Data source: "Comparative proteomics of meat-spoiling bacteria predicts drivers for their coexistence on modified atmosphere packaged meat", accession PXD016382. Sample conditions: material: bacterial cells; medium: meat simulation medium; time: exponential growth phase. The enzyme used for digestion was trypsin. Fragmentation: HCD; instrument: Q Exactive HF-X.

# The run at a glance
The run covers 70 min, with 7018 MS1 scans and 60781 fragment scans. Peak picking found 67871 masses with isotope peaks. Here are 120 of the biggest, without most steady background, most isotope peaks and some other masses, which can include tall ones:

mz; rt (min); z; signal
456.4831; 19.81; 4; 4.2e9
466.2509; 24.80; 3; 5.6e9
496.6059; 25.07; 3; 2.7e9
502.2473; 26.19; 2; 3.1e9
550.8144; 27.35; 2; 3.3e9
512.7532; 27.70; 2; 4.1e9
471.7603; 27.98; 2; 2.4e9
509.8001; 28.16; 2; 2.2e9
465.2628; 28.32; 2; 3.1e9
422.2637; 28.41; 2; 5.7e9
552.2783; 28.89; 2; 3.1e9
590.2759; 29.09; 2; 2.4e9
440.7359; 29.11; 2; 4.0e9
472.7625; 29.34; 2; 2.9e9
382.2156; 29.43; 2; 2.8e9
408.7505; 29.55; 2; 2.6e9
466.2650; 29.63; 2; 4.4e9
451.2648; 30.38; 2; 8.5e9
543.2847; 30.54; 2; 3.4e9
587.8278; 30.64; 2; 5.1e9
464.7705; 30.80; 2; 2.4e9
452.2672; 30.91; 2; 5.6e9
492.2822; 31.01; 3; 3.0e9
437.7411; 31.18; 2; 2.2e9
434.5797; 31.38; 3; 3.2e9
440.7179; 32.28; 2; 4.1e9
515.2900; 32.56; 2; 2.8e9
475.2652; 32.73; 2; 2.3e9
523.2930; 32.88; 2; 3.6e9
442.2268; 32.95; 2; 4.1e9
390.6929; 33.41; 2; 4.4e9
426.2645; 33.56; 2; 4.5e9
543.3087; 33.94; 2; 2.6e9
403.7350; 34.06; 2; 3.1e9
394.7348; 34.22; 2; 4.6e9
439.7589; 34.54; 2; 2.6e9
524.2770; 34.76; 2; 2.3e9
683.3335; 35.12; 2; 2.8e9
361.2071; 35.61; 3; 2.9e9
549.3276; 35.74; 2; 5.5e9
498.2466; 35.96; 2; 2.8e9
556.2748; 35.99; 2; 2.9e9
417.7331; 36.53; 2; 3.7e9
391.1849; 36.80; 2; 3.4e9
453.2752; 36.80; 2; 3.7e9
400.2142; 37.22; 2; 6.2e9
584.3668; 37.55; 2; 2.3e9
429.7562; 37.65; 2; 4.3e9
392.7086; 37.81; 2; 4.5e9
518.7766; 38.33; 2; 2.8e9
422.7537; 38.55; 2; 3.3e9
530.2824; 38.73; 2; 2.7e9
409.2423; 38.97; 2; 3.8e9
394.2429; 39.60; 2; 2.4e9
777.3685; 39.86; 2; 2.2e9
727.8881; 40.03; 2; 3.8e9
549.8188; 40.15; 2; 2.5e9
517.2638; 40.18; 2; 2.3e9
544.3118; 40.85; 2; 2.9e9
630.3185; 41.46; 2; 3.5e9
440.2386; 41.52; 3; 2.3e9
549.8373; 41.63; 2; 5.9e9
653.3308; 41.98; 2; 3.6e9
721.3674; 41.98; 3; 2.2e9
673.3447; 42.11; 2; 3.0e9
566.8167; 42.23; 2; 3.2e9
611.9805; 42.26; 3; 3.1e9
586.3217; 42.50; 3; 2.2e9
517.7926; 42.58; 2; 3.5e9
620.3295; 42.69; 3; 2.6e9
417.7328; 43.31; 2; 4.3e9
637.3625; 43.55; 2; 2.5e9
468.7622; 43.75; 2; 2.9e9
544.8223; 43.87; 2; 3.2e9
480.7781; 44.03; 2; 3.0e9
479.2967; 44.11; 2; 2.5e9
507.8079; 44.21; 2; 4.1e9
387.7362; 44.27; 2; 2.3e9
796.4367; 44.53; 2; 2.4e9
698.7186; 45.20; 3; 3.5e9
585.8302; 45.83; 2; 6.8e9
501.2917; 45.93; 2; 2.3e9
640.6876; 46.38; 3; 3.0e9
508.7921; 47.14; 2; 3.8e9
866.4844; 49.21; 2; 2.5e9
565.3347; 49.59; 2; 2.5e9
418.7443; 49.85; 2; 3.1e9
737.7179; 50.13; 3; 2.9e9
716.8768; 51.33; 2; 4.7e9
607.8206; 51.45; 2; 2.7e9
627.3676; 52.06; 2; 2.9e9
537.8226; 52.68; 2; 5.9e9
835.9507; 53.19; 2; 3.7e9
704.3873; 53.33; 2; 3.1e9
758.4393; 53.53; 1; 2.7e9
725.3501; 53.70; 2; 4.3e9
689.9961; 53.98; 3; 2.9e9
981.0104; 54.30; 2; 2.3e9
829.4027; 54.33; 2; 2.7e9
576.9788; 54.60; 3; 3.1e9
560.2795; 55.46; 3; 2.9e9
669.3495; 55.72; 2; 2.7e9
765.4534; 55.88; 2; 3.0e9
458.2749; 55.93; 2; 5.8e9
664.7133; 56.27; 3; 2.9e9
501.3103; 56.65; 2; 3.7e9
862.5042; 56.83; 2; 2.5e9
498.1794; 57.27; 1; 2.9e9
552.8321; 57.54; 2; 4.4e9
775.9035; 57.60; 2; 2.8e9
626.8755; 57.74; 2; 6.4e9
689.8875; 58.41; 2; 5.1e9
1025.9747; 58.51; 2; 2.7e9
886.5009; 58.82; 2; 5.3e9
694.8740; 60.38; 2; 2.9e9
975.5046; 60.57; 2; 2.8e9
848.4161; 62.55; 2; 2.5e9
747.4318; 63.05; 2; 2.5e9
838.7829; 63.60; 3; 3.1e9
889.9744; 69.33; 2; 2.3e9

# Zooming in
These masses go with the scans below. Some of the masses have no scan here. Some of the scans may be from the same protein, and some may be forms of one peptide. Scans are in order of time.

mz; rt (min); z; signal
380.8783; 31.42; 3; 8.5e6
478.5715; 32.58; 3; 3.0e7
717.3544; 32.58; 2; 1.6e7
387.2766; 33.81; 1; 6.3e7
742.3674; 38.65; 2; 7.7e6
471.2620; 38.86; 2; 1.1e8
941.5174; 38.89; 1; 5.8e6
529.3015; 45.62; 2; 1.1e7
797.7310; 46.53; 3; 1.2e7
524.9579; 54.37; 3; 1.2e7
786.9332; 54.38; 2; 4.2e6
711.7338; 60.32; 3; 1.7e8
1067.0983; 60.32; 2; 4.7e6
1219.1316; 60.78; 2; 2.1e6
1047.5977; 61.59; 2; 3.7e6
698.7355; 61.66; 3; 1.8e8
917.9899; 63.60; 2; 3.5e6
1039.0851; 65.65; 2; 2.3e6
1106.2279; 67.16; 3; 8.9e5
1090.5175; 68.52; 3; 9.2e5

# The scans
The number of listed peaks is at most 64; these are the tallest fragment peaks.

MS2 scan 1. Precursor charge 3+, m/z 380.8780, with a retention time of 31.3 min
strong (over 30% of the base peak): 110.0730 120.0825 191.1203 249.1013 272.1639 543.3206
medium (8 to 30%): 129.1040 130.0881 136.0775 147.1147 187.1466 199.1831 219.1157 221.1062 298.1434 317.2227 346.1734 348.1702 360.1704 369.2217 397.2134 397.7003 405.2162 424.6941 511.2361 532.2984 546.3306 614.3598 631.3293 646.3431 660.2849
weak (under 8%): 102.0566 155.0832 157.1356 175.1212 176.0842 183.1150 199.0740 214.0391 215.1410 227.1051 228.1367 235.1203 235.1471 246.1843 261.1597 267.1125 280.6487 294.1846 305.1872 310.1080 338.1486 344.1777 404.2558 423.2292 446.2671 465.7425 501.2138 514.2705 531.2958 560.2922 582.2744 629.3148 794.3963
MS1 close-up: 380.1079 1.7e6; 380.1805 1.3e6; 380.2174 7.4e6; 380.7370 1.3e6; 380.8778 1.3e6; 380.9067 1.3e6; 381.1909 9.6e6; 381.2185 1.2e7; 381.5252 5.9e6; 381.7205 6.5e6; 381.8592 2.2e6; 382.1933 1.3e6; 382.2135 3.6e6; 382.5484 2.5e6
Peak identities: [(147.1147, "y1 +K"), (305.1872, "y3 +GT"), (404.2558, "y4 +V"), (397.2134, "y7(2+) +EYP"), (465.7425, "y8(2+) +H"), (514.2705, "y9(2+) +P"), (129.1040, "y1-H2O"), (130.0881, "y1-NH3"), (102.0566, "immonium E"), (110.0730, "immonium H"), (136.0775, "immonium Y")]
Sequences that fit:
1. LPHEYPVGTK 90%
Probably mixed in: FAPEAVK (2+, m/z 381.22): b2 219.1157, y2 246.1843, y3 317.2227, y4 446.2671, y5 543.3206, y6 614.3598

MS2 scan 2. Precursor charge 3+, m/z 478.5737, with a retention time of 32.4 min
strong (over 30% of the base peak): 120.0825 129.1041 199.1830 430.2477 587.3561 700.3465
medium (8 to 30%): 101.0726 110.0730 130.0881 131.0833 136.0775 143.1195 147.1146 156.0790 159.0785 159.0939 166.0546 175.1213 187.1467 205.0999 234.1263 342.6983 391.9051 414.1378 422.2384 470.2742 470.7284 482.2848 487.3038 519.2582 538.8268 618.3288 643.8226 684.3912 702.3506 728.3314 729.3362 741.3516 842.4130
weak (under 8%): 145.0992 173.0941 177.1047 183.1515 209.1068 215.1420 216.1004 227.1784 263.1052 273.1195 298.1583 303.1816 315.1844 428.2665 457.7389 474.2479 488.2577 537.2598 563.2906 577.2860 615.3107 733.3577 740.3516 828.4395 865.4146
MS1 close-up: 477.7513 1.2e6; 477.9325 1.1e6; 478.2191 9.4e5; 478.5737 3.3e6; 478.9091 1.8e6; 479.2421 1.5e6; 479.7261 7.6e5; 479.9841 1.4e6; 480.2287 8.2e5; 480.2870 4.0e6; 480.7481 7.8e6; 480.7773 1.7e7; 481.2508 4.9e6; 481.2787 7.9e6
Peak identities: [(175.1213, "y1 +R"), (488.2577, "y4 +NQA"), (700.3465, "y6 +PD"), (828.4395, "y7 +K"), (615.3107, "y10(2+) +SQW"), (643.8226, "y11(2+) +G"), (205.0999, "b2 +FG"), (177.1047, "a2"), (101.0726, "immonium Q"), (120.0825, "immonium F"), (159.0939, "immonium W")]
Sequences that fit:
1. FGSQWKPDNQAR 99%

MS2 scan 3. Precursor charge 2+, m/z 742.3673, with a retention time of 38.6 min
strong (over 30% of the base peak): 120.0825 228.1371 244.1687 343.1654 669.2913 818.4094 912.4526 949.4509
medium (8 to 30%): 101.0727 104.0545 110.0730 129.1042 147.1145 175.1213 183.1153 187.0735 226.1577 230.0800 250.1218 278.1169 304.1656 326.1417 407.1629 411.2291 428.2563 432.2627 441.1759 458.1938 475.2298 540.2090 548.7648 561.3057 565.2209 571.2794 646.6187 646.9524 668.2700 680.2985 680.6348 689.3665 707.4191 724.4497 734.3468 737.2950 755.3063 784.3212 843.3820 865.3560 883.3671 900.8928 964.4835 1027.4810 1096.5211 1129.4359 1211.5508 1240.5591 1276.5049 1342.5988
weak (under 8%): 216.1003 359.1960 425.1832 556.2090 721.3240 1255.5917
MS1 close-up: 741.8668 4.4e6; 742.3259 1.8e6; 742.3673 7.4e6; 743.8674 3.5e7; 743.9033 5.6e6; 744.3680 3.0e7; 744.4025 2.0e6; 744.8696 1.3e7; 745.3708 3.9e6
Peak identities: [(147.1145, "y1 +K"), (244.1687, "y2 +P"), (359.1960, "y3 +D"), (964.4835, "y9"), (278.1169, "b2 +NY"), (407.1629, "b3 +E"), (1240.5591, "b11"), (129.1042, "y1-H2O"), (226.1577, "y2-H2O"), (250.1218, "a2"), (120.0825, "immonium F")]
Sequences that fit:
1. NYEIGTFGDKDPK 99%

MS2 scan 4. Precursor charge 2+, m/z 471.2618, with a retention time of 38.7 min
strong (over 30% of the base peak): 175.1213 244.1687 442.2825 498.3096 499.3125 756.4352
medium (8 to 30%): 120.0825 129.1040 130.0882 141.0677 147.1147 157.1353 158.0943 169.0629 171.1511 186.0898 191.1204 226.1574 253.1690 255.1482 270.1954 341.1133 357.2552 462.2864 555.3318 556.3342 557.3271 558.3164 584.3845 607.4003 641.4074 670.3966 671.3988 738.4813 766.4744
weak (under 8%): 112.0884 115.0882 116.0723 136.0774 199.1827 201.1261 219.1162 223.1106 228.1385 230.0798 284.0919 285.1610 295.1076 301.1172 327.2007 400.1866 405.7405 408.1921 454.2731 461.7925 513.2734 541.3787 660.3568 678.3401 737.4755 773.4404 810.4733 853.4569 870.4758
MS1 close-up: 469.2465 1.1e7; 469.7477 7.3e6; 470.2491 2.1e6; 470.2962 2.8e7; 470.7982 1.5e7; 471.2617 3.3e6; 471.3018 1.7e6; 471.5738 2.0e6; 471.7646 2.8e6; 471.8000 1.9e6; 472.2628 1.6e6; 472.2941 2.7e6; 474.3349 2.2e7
Peak identities: [(147.1147, "y1 +K"), (244.1687, "y2 +P"), (357.2552, "y3 +L"), (584.3845, "y5 +LN"), (641.4074, "y6 +G"), (756.4352, "y7 +D"), (870.4758, "y8 +N"), (186.0898, "b2 +AN"), (301.1172, "b3 +D"), (129.1040, "y1-H2O"), (130.0882, "y1-NH3"), (226.1574, "y2-H2O"), (454.2731, "y4-NH3"), (853.4569, "y8-NH3"), (169.0629, "b2-NH3"), (284.0919, "b3-NH3"), (341.1133, "b4-NH3"), (158.0943, "a2"), (285.1610, "int GLN"), (400.1866, "int NDGL")]
Sequences that fit:
1. ANDGLNLPK 99%
Probably mixed in: LRIDGPLR (2+, m/z 470.30): y1 175.1213, b2 270.1954, y4 442.2825, b4 498.3096, b5 555.3318, y6 670.3966

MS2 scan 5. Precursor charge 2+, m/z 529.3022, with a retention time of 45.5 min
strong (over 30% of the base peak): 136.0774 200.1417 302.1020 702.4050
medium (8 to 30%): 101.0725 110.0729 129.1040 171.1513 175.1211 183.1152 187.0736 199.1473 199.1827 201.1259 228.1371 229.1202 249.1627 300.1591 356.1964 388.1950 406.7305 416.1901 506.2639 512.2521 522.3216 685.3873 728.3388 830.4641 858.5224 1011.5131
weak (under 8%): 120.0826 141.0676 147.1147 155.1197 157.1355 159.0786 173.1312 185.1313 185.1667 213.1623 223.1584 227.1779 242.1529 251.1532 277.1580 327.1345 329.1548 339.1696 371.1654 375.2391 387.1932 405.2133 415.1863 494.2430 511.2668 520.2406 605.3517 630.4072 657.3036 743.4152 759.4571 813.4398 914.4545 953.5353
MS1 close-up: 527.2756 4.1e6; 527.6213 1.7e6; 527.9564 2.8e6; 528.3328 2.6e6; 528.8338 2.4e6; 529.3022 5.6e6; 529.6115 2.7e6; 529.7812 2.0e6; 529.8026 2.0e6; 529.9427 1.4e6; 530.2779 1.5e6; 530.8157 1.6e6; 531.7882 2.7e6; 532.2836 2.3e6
Peak identities: [(175.1211, "y1 +R"), (375.2391, "y3 +SL"), (605.3517, "y5 +VM"), (702.4050, "y6 +P"), (830.4641, "y7 +Q"), (228.1371, "b2 +NL"), (356.1964, "b3 +Q"), (813.4398, "y7-NH3"), (406.7305, "y7-H2O(2+)"), (339.1696, "b3-NH3"), (200.1417, "a2"), (101.0725, "immonium Q")]
Sequences that fit:
1. NLQPVMSLR 99%
Probably mixed in: YLADIPNDYPIHR (3+, m/z 529.61): b2 277.1580, y4 522.3216, y5 685.3873, y7 914.4545, y8 1011.5131

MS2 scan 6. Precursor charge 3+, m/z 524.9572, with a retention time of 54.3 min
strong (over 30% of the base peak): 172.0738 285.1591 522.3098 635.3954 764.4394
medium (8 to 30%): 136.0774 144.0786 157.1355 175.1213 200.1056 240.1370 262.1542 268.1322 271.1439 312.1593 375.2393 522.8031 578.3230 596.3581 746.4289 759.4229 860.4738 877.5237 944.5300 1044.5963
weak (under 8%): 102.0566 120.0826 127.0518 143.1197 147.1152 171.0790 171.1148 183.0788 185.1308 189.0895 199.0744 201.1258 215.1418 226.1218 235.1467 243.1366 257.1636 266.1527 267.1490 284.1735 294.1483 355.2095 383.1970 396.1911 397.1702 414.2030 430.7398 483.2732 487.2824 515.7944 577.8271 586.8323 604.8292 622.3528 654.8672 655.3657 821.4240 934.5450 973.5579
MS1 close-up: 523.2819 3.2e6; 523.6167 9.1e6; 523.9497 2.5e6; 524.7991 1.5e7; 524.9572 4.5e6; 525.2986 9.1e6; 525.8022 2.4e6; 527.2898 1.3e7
Peak identities: [(147.1152, "y1 +K"), (284.1735, "y2 +H"), (355.2095, "y3 +A"), (483.2732, "y4 +Q"), (596.3581, "y5 +L"), (759.4229, "y6 +Y"), (860.4738, "y7 +T"), (430.7398, "y7(2+)"), (973.5579, "y8 +I"), (487.2824, "y8(2+)"), (1044.5963, "y9 +A"), (522.8031, "y9(2+)"), (586.8323, "y10(2+) +Q"), (622.3528, "y11(2+) +A"), (267.1490, "y2-NH3"), (577.8271, "y10-H2O(2+)"), (578.3230, "y10-NH3(2+)"), (199.0744, "b2-H2O"), (312.1593, "b3-H2O"), (383.1970, "b4-H2O"), (102.0566, "a1"), (189.0895, "a2"), (271.1439, "int AQA"), (136.0774, "immonium Y")]
Sequences that fit:
1. ESLAQAITYLQAHK 99%
Probably mixed in: NGLELFISR (2+, m/z 524.80): b2 172.0738, y1 175.1213, y2 262.1542, b3 285.1591, y3 375.2393, b4 414.2030, y4 522.3098, y5 635.3954, y6 764.4394, y7 877.5237, y8 934.5450

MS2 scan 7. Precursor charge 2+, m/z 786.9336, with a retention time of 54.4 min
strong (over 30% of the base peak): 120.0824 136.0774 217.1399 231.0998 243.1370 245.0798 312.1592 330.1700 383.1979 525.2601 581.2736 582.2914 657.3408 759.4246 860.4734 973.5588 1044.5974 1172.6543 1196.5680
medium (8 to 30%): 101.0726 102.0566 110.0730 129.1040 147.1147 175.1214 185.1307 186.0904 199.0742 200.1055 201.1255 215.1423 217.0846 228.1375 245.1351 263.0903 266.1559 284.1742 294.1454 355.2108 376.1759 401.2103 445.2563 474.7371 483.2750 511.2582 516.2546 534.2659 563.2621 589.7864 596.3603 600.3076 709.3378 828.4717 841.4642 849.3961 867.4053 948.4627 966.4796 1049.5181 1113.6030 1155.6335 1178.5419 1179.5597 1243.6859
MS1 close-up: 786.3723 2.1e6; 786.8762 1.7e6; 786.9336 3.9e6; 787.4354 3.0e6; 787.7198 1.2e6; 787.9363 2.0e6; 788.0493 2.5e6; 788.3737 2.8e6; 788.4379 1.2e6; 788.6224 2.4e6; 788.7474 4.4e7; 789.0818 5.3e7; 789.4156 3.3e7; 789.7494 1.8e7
Same neutral mass as scan 6, at another charge and at about the same time. Shared peaks include that scan's y2, y3, y4, y5, y6, y7, y8 and y9.
Peak identities: [(147.1147, "y1 +K"), (284.1742, "y2 +H"), (355.2108, "y3 +A"), (483.2750, "y4 +Q"), (596.3603, "y5 +L"), (759.4246, "y6 +Y"), (860.4734, "y7 +T"), (973.5588, "y8 +I"), (1044.5974, "y9 +A"), (1172.6543, "y10 +Q"), (1243.6859, "y11 +A"), (217.0846, "b2 +ES"), (330.1700, "b3 +L"), (401.2103, "b4 +A"), (600.3076, "b6 +QA"), (129.1040, "y1-H2O"), (1155.6335, "y10-NH3"), (199.0742, "b2-H2O"), (312.1592, "b3-H2O"), (383.1979, "b4-H2O"), (511.2582, "b5-H2O"), (582.2914, "b6-H2O"), (102.0566, "a1"), (185.1307, "int LA"), (200.1055, "int AQ"), (201.1255, "int SL"), (215.1423, "int IT"), (101.0726, "immonium Q"), (110.0730, "immonium H"), (136.0774, "immonium Y")]
Sequences that fit:
1. ESLAQAITYLQAHK 99%

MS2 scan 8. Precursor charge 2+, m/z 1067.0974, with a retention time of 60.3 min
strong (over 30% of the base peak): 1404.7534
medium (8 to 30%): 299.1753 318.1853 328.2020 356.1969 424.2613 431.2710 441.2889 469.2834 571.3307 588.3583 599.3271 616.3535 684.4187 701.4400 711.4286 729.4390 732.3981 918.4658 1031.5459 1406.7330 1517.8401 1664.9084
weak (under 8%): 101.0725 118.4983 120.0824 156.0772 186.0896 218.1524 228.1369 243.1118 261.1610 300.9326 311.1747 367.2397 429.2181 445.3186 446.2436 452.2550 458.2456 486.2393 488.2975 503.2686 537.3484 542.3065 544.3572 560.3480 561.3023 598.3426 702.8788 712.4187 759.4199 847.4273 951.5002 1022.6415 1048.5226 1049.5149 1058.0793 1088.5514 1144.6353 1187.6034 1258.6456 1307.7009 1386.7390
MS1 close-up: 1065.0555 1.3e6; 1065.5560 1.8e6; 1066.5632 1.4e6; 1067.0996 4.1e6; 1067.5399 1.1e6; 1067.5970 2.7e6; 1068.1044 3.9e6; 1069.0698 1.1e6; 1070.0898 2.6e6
Peak identities: [(218.1524, "y2 +AK"), (445.3186, "y4 +KV"), (560.3480, "y5 +D"), (732.3981, "y7 +GD"), (847.4273, "y8 +D"), (918.4658, "y9 +A"), (1031.5459, "y10 +L"), (1144.6353, "y11 +L"), (1307.7009, "y12 +Y"), (1404.7534, "y13 +P"), (702.8788, "y13(2+)"), (1517.8401, "y14 +L"), (759.4199, "y14(2+)"), (1664.9084, "y15 +F"), (299.1753, "b3 +IGQ"), (356.1969, "b4 +G"), (469.2834, "b5 +I"), (616.3535, "b6 +F"), (729.4390, "b7 +L"), (1386.7390, "y13-H2O"), (452.2550, "b5-NH3"), (598.3426, "b6-H2O"), (599.3271, "b6-NH3"), (711.4286, "b7-H2O"), (712.4187, "b7-NH3"), (328.2020, "a4"), (441.2889, "a5"), (588.3583, "a6"), (701.4400, "a7"), (186.0896, "int GQ"), (243.1118, "int GQG"), (261.1610, "int IF"), (318.1853, "int GIF"), (431.2710, "int GIFL"), (446.2436, "int QGIF"), (101.0725, "immonium Q"), (120.0824, "immonium F")]
Sequences that fit:
1. IGQGIFLPYLLADGDDKVAK 99%

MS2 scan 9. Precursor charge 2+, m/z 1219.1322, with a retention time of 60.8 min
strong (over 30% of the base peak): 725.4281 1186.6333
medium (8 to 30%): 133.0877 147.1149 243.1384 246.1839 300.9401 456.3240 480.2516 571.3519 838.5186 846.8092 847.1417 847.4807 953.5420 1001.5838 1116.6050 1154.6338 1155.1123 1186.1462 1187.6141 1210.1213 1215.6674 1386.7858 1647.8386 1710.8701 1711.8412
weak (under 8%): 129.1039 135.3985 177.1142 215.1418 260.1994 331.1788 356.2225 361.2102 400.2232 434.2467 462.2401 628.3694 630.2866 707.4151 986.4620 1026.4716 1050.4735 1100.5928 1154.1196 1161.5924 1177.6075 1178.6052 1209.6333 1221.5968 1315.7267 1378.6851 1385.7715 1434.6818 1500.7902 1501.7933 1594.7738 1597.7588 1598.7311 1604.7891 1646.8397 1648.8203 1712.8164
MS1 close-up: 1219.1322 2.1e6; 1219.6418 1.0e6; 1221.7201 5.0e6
Peak identities: [(147.1149, "y1 +K"), (246.1839, "y2 +V"), (361.2102, "y3 +D"), (571.3519, "y5 +PL"), (628.3694, "y6 +G"), (725.4281, "y7 +P"), (838.5186, "y8 +L"), (1001.5838, "y9 +Y"), (1116.6050, "y10 +D"), (1215.6674, "y11 +V"), (1385.7715, "y13 +AV"), (1500.7902, "y14 +D"), (1647.8386, "y15 +F"), (1161.5924, "y21(2+)"), (400.2232, "b4"), (1712.8164, "b15"), (129.1039, "y1-H2O"), (707.4151, "y7-H2O"), (1210.1213, "precursor-H2O(2+)"), (480.2516, "int PGPLD"), (1386.7858, "y13 13C"), (1501.7933, "y14 13C")]
Sequences that fit:
1. DKGVQMMFDAVVDYLPGPLDVK 75%
2. something else 25%

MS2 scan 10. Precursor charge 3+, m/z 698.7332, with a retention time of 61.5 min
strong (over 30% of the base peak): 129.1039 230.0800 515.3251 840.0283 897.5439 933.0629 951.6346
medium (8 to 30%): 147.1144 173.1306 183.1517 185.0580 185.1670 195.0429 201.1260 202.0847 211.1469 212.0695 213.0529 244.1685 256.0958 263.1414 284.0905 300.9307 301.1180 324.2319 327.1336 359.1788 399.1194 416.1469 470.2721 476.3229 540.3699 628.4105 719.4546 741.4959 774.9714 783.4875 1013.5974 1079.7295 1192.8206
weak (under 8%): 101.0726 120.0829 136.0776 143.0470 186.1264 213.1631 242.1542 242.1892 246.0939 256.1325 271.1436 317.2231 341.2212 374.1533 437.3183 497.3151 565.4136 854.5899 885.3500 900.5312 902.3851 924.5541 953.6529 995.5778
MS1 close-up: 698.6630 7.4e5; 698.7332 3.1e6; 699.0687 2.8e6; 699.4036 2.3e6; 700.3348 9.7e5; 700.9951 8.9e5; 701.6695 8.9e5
Peak identities: [(147.1144, "y1 +K"), (317.2231, "y3 +GI"), (515.3251, "y5 +PT"), (628.4105, "y6 +I"), (741.4959, "y7 +L"), (854.5899, "y8 +I"), (951.6346, "y9 +P"), (476.3229, "y9(2+)"), (1079.7295, "y10 +K"), (540.3699, "y10(2+)"), (1192.8206, "y11 +L"), (719.4546, "y13(2+) +NM"), (783.4875, "y14(2+) +Q"), (840.0283, "y15(2+) +L"), (897.5439, "y16(2+) +D"), (933.0629, "y17(2+) +A"), (230.0800, "b2 +DN"), (301.1180, "b3 +A"), (416.1469, "b4 +D"), (902.3851, "b8"), (129.1039, "y1-H2O"), (242.1892, "y2-H2O"), (201.1260, "y4-NH3(2+)"), (497.3151, "y5-H2O"), (774.9714, "y14-NH3(2+)"), (924.5541, "y17-NH3(2+)"), (212.0695, "b2-H2O"), (213.0529, "b2-NH3"), (284.0905, "b3-NH3"), (399.1194, "b4-NH3"), (885.3500, "b8-NH3"), (202.0847, "a2"), (183.1517, "int PI-CO"), (211.1469, "int PI"), (242.1542, "int LQ"), (246.0939, "int NM"), (256.1325, "int PTG"), (324.2319, "int PIL"), (359.1788, "int NML"), (374.1533, "int QNM"), (437.3183, "int PILI"), (101.0726, "immonium Q")]
Sequences that fit:
1. DNADLQNMLKPILIPTGIK 99%

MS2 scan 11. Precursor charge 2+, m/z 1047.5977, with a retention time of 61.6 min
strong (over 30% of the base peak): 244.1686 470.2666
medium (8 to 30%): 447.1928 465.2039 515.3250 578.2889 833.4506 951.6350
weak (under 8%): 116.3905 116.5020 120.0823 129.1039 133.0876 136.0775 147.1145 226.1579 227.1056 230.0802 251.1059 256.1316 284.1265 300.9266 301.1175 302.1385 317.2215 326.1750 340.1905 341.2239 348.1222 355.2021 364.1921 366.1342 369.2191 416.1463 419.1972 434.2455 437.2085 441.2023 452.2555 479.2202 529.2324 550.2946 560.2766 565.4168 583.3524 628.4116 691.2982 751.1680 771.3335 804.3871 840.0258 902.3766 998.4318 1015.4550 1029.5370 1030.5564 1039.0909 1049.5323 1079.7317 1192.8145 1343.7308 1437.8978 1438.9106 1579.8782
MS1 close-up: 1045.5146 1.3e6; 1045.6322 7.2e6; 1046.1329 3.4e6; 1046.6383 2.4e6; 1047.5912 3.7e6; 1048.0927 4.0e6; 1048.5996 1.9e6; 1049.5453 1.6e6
Same neutral mass as scan 10, at another charge and at about the same time. The peaks in common include scan 10's y1, y3, y5, y6, y9, y10, y11 and y15(2+).
Peak identities: [(147.1145, "y1 +K"), (317.2215, "y3 +GI"), (515.3250, "y5 +PT"), (628.4116, "y6 +I"), (951.6350, "y9 +PIL"), (1079.7317, "y10 +K"), (1192.8145, "y11 +L"), (1437.8978, "y13 +NM"), (840.0258, "y15(2+) +LQ"), (230.0802, "b2 +DN"), (301.1175, "b3 +A"), (416.1463, "b4 +D"), (529.2324, "b5 +L"), (771.3335, "b7 +QN"), (902.3766, "b8 +M"), (1015.4550, "b9 +L"), (1579.8782, "b14"), (129.1039, "y1-H2O"), (998.4318, "b9-NH3"), (1039.0909, "precursor-NH3(2+)"), (1438.9106, "y13 13C")]
Sequences that fit:
1. DNADLQNMLKPILIPTGIK 99%

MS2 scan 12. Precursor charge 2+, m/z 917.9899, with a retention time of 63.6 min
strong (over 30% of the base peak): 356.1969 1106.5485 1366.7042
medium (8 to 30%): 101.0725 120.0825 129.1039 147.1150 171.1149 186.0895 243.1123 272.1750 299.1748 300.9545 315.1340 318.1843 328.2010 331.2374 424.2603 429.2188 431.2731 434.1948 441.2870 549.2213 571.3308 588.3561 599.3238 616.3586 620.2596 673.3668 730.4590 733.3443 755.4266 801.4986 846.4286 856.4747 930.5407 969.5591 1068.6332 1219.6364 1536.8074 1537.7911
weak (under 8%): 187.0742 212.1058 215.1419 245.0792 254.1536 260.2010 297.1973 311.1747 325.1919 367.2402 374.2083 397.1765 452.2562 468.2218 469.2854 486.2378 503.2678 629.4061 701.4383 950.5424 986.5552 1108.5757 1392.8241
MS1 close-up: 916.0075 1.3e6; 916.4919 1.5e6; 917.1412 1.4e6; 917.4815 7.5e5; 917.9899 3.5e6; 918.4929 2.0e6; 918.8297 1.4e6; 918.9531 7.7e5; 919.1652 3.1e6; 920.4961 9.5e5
Compared with scan 8, the neutral mass is about 298.21 Da lighter. Shared peaks include scan 8's b3, b4, b5 and b6. Shifted by that mass: that scan's y8 to 549.2213 (y5 here), y9 to 620.2596 (y6 here), y10 to 733.3443 (y7 here), y11 to 846.4286 (y8 here), y13 to 1106.5485 (y10 here).
Peak identities: [(147.1150, "y1 +K"), (434.1948, "y4 +GDD"), (549.2213, "y5 +D"), (620.2596, "y6 +A"), (733.3443, "y7 +L"), (846.4286, "y8 +L"), (1106.5485, "y10 +PY"), (1219.6364, "y11 +L"), (1366.7042, "y12 +F"), (1536.8074, "y14 +GI"), (171.1149, "b2 +IG"), (299.1748, "b3 +Q"), (356.1969, "b4 +G"), (469.2854, "b5 +I"), (616.3586, "b6 +F"), (129.1039, "y1-H2O"), (452.2562, "b5-NH3"), (599.3238, "b6-NH3"), (328.2010, "a4"), (441.2870, "a5"), (588.3561, "a6"), (186.0895, "int GQ"), (187.0742, "int AD"), (243.1123, "int GQG"), (318.1843, "int GIF"), (431.2731, "int GIFL"), (673.3668, "int PYLLAD"), (101.0725, "immonium Q"), (120.0825, "immonium F")]
Sequences that fit:
1. IGQGIFLPYLLADGDDK 90%

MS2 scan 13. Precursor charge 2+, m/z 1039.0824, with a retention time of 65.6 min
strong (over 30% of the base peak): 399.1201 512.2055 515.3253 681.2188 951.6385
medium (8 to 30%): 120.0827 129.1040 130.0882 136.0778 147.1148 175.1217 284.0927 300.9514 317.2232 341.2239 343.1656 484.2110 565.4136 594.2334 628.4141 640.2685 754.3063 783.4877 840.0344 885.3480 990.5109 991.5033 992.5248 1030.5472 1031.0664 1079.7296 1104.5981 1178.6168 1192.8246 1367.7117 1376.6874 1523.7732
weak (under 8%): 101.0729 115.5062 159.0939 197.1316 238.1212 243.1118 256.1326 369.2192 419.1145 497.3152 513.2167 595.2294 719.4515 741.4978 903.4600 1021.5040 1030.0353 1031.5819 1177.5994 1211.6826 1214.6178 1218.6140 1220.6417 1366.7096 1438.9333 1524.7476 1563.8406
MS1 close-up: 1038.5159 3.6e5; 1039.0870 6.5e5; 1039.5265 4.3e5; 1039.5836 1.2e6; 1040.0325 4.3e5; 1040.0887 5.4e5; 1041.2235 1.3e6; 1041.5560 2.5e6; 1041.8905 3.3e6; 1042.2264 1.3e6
Compared with scan 10, this peptide measures about 17.03 Da lighter. Shared peaks include scan 10's y6, y7, y9, y10, y11, y13(2+), y14(2+) and y15(2+). Shifted by that mass: that scan's b3 to 284.0927, b4 to 399.1201, b8 to 885.3480.
Peak identities: [(147.1148, "y1 +K"), (317.2232, "y3 +GI"), (515.3253, "y5 +PT"), (628.4141, "y6 +I"), (741.4978, "y7 +L"), (951.6385, "y9 +PI"), (1079.7296, "y10 +K"), (1192.8246, "y11 +L"), (719.4515, "y13(2+) +NM"), (783.4877, "y14(2+) +Q"), (840.0344, "y15(2+) +L"), (284.0927, "b3 +DN(-nh3)A"), (399.1201, "b4 +D"), (512.2055, "b5 +L"), (640.2685, "b6 +Q"), (754.3063, "b7 +N"), (885.3480, "b8 +M"), (129.1040, "y1-H2O"), (130.0882, "y1-NH3"), (497.3152, "y5-H2O"), (484.2110, "a5"), (238.1212, "int PTG-H2O"), (243.1118, "int QN"), (256.1326, "int PTG"), (369.2192, "int IPTG"), (101.0729, "immonium Q")]
Sequences that fit:
1. DN(-nh3)ADLQNMLKPILIPTGIK 70%
2. something else 30%

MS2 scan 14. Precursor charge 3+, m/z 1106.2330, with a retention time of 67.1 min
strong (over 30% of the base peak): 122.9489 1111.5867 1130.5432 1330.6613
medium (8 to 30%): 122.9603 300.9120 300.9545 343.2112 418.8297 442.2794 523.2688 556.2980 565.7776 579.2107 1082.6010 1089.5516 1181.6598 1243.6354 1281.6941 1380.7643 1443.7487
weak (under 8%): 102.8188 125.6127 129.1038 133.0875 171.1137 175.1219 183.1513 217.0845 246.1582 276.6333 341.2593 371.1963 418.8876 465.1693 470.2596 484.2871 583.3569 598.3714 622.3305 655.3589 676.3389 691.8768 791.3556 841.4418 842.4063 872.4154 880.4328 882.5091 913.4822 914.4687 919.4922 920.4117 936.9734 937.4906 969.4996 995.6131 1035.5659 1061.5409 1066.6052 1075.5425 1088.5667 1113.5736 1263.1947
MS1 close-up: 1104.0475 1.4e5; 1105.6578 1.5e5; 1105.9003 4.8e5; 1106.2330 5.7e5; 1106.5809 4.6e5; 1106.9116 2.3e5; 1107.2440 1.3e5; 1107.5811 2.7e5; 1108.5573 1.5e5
Peak identities: no ion series assigned
Sequences that fit: no reliable match

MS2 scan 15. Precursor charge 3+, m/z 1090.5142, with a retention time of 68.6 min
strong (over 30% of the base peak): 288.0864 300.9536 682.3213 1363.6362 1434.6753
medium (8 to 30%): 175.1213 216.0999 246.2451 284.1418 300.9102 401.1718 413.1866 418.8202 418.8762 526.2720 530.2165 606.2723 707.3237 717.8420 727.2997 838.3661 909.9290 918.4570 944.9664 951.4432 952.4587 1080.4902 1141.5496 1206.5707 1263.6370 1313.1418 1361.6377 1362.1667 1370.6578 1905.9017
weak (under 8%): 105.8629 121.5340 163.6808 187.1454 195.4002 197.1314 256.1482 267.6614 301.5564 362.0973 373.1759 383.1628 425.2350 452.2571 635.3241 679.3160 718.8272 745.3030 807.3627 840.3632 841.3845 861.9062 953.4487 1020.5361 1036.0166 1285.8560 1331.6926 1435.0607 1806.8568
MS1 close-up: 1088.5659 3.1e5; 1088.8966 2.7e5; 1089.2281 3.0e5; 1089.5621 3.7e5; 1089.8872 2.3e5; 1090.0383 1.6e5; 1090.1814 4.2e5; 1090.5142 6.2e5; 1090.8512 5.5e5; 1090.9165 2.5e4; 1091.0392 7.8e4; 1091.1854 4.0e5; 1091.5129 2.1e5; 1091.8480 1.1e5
Peak identities: [(175.1213, "y1 +R"), (606.2723, "y5"), (707.3237, "y6 +T"), (838.3661, "y7 +M"), (951.4432, "y8 +I"), (1080.4902, "y9 +E"), (1363.6362, "y11 +PW"), (682.3213, "y11(2+)"), (1434.6753, "y12 +A"), (717.8420, "y12(2+)"), (1206.5707, "y21(2+)"), (1370.6578, "y24(2+) +NTL"), (288.0864, "b3 +DGD"), (401.1718, "b4 +L"), (530.2165, "b5 +E"), (745.3030, "b7 +NT"), (861.9062, "b16(2+)"), (1361.6377, "y24-H2O(2+)"), (1362.1667, "y24-NH3(2+)"), (383.1628, "b4-H2O"), (727.2997, "b7-H2O"), (841.3845, "b8-NH3"), (909.9290, "b17-NH3(2+)"), (944.9664, "b18-H2O(2+)"), (373.1759, "a4"), (216.0999, "int NT"), (256.1482, "int PW-CO"), (284.1418, "int PW"), (413.1866, "int PWE"), (526.2720, "int PWEI")]
Sequences that fit:
1. DGDLENTLEDVAQHANLAPWEIMTGMQDR 90%

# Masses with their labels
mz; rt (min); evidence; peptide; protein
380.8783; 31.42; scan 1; LPHEYPVGTK; alr
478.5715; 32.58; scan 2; FGSQWKPDNQAR; UPF0398 protein KII88_04435 (A0AB35FYY3)
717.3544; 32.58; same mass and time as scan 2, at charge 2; FGSQWKPDNQAR; UPF0398 protein KII88_04435 (A0AB35FYY3)
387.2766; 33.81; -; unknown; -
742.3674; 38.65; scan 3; NYEIGTFGDKDPK; UPF0398 protein KII88_04435 (A0AB35FYY3)
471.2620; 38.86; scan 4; ANDGLNLPK; dUTP diphosphatase (A0AB35G1A1)
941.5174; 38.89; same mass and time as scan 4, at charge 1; ANDGLNLPK; dUTP diphosphatase (A0AB35G1A1)
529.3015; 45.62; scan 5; NLQPVMSLR; alr
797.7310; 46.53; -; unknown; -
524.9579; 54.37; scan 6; ESLAQAITYLQAHK; alr
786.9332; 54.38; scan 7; ESLAQAITYLQAHK; alr
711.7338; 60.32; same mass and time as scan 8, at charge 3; IGQGIFLPYLLADGDDKVAK; dUTP diphosphatase (A0AB35G1A1)
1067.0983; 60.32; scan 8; IGQGIFLPYLLADGDDKVAK; dUTP diphosphatase (A0AB35G1A1)
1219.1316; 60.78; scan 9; DKGVQMMFDAVVDYLPGPLDVK (uncertain); -
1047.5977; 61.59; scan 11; DNADLQNMLKPILIPTGIK; a variant or close relative of dUTP diphosphatase (A0AB35G1A1)
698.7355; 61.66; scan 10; DNADLQNMLKPILIPTGIK; a variant or close relative of dUTP diphosphatase (A0AB35G1A1)
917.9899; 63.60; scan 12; IGQGIFLPYLLADGDDK; dUTP diphosphatase (A0AB35G1A1)
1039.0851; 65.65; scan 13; DN(-nh3)ADLQNMLKPILIPTGIK (uncertain); a variant or close relative of dUTP diphosphatase (A0AB35G1A1), if the peptide is right
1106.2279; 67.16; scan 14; unknown; -
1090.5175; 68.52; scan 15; DGDLENTLEDVAQHANLAPWEIMTGMQDR; alr

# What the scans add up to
- Scans 1, 5, 6, 7 and 15: 4 peptides of Alanine racemase (alr, A0ABS7V112). These scans cover residues 143-156, 240-248, 319-328 and 335-363 of its 370 residues.
- Scans 2 and 3: 2 peptides of UPF0398 protein KII88_04435 (KII88_04435, A0AB35FYY3). These scans cover residues 11-23 and 83-94 of its 190 residues.
- Scans 4, 8, 10, 11 and 12: 4 peptides of dUTP diphosphatase (KII88_08310, A0AB35G1A1) or of its close relatives. Scan 13 may belong here too.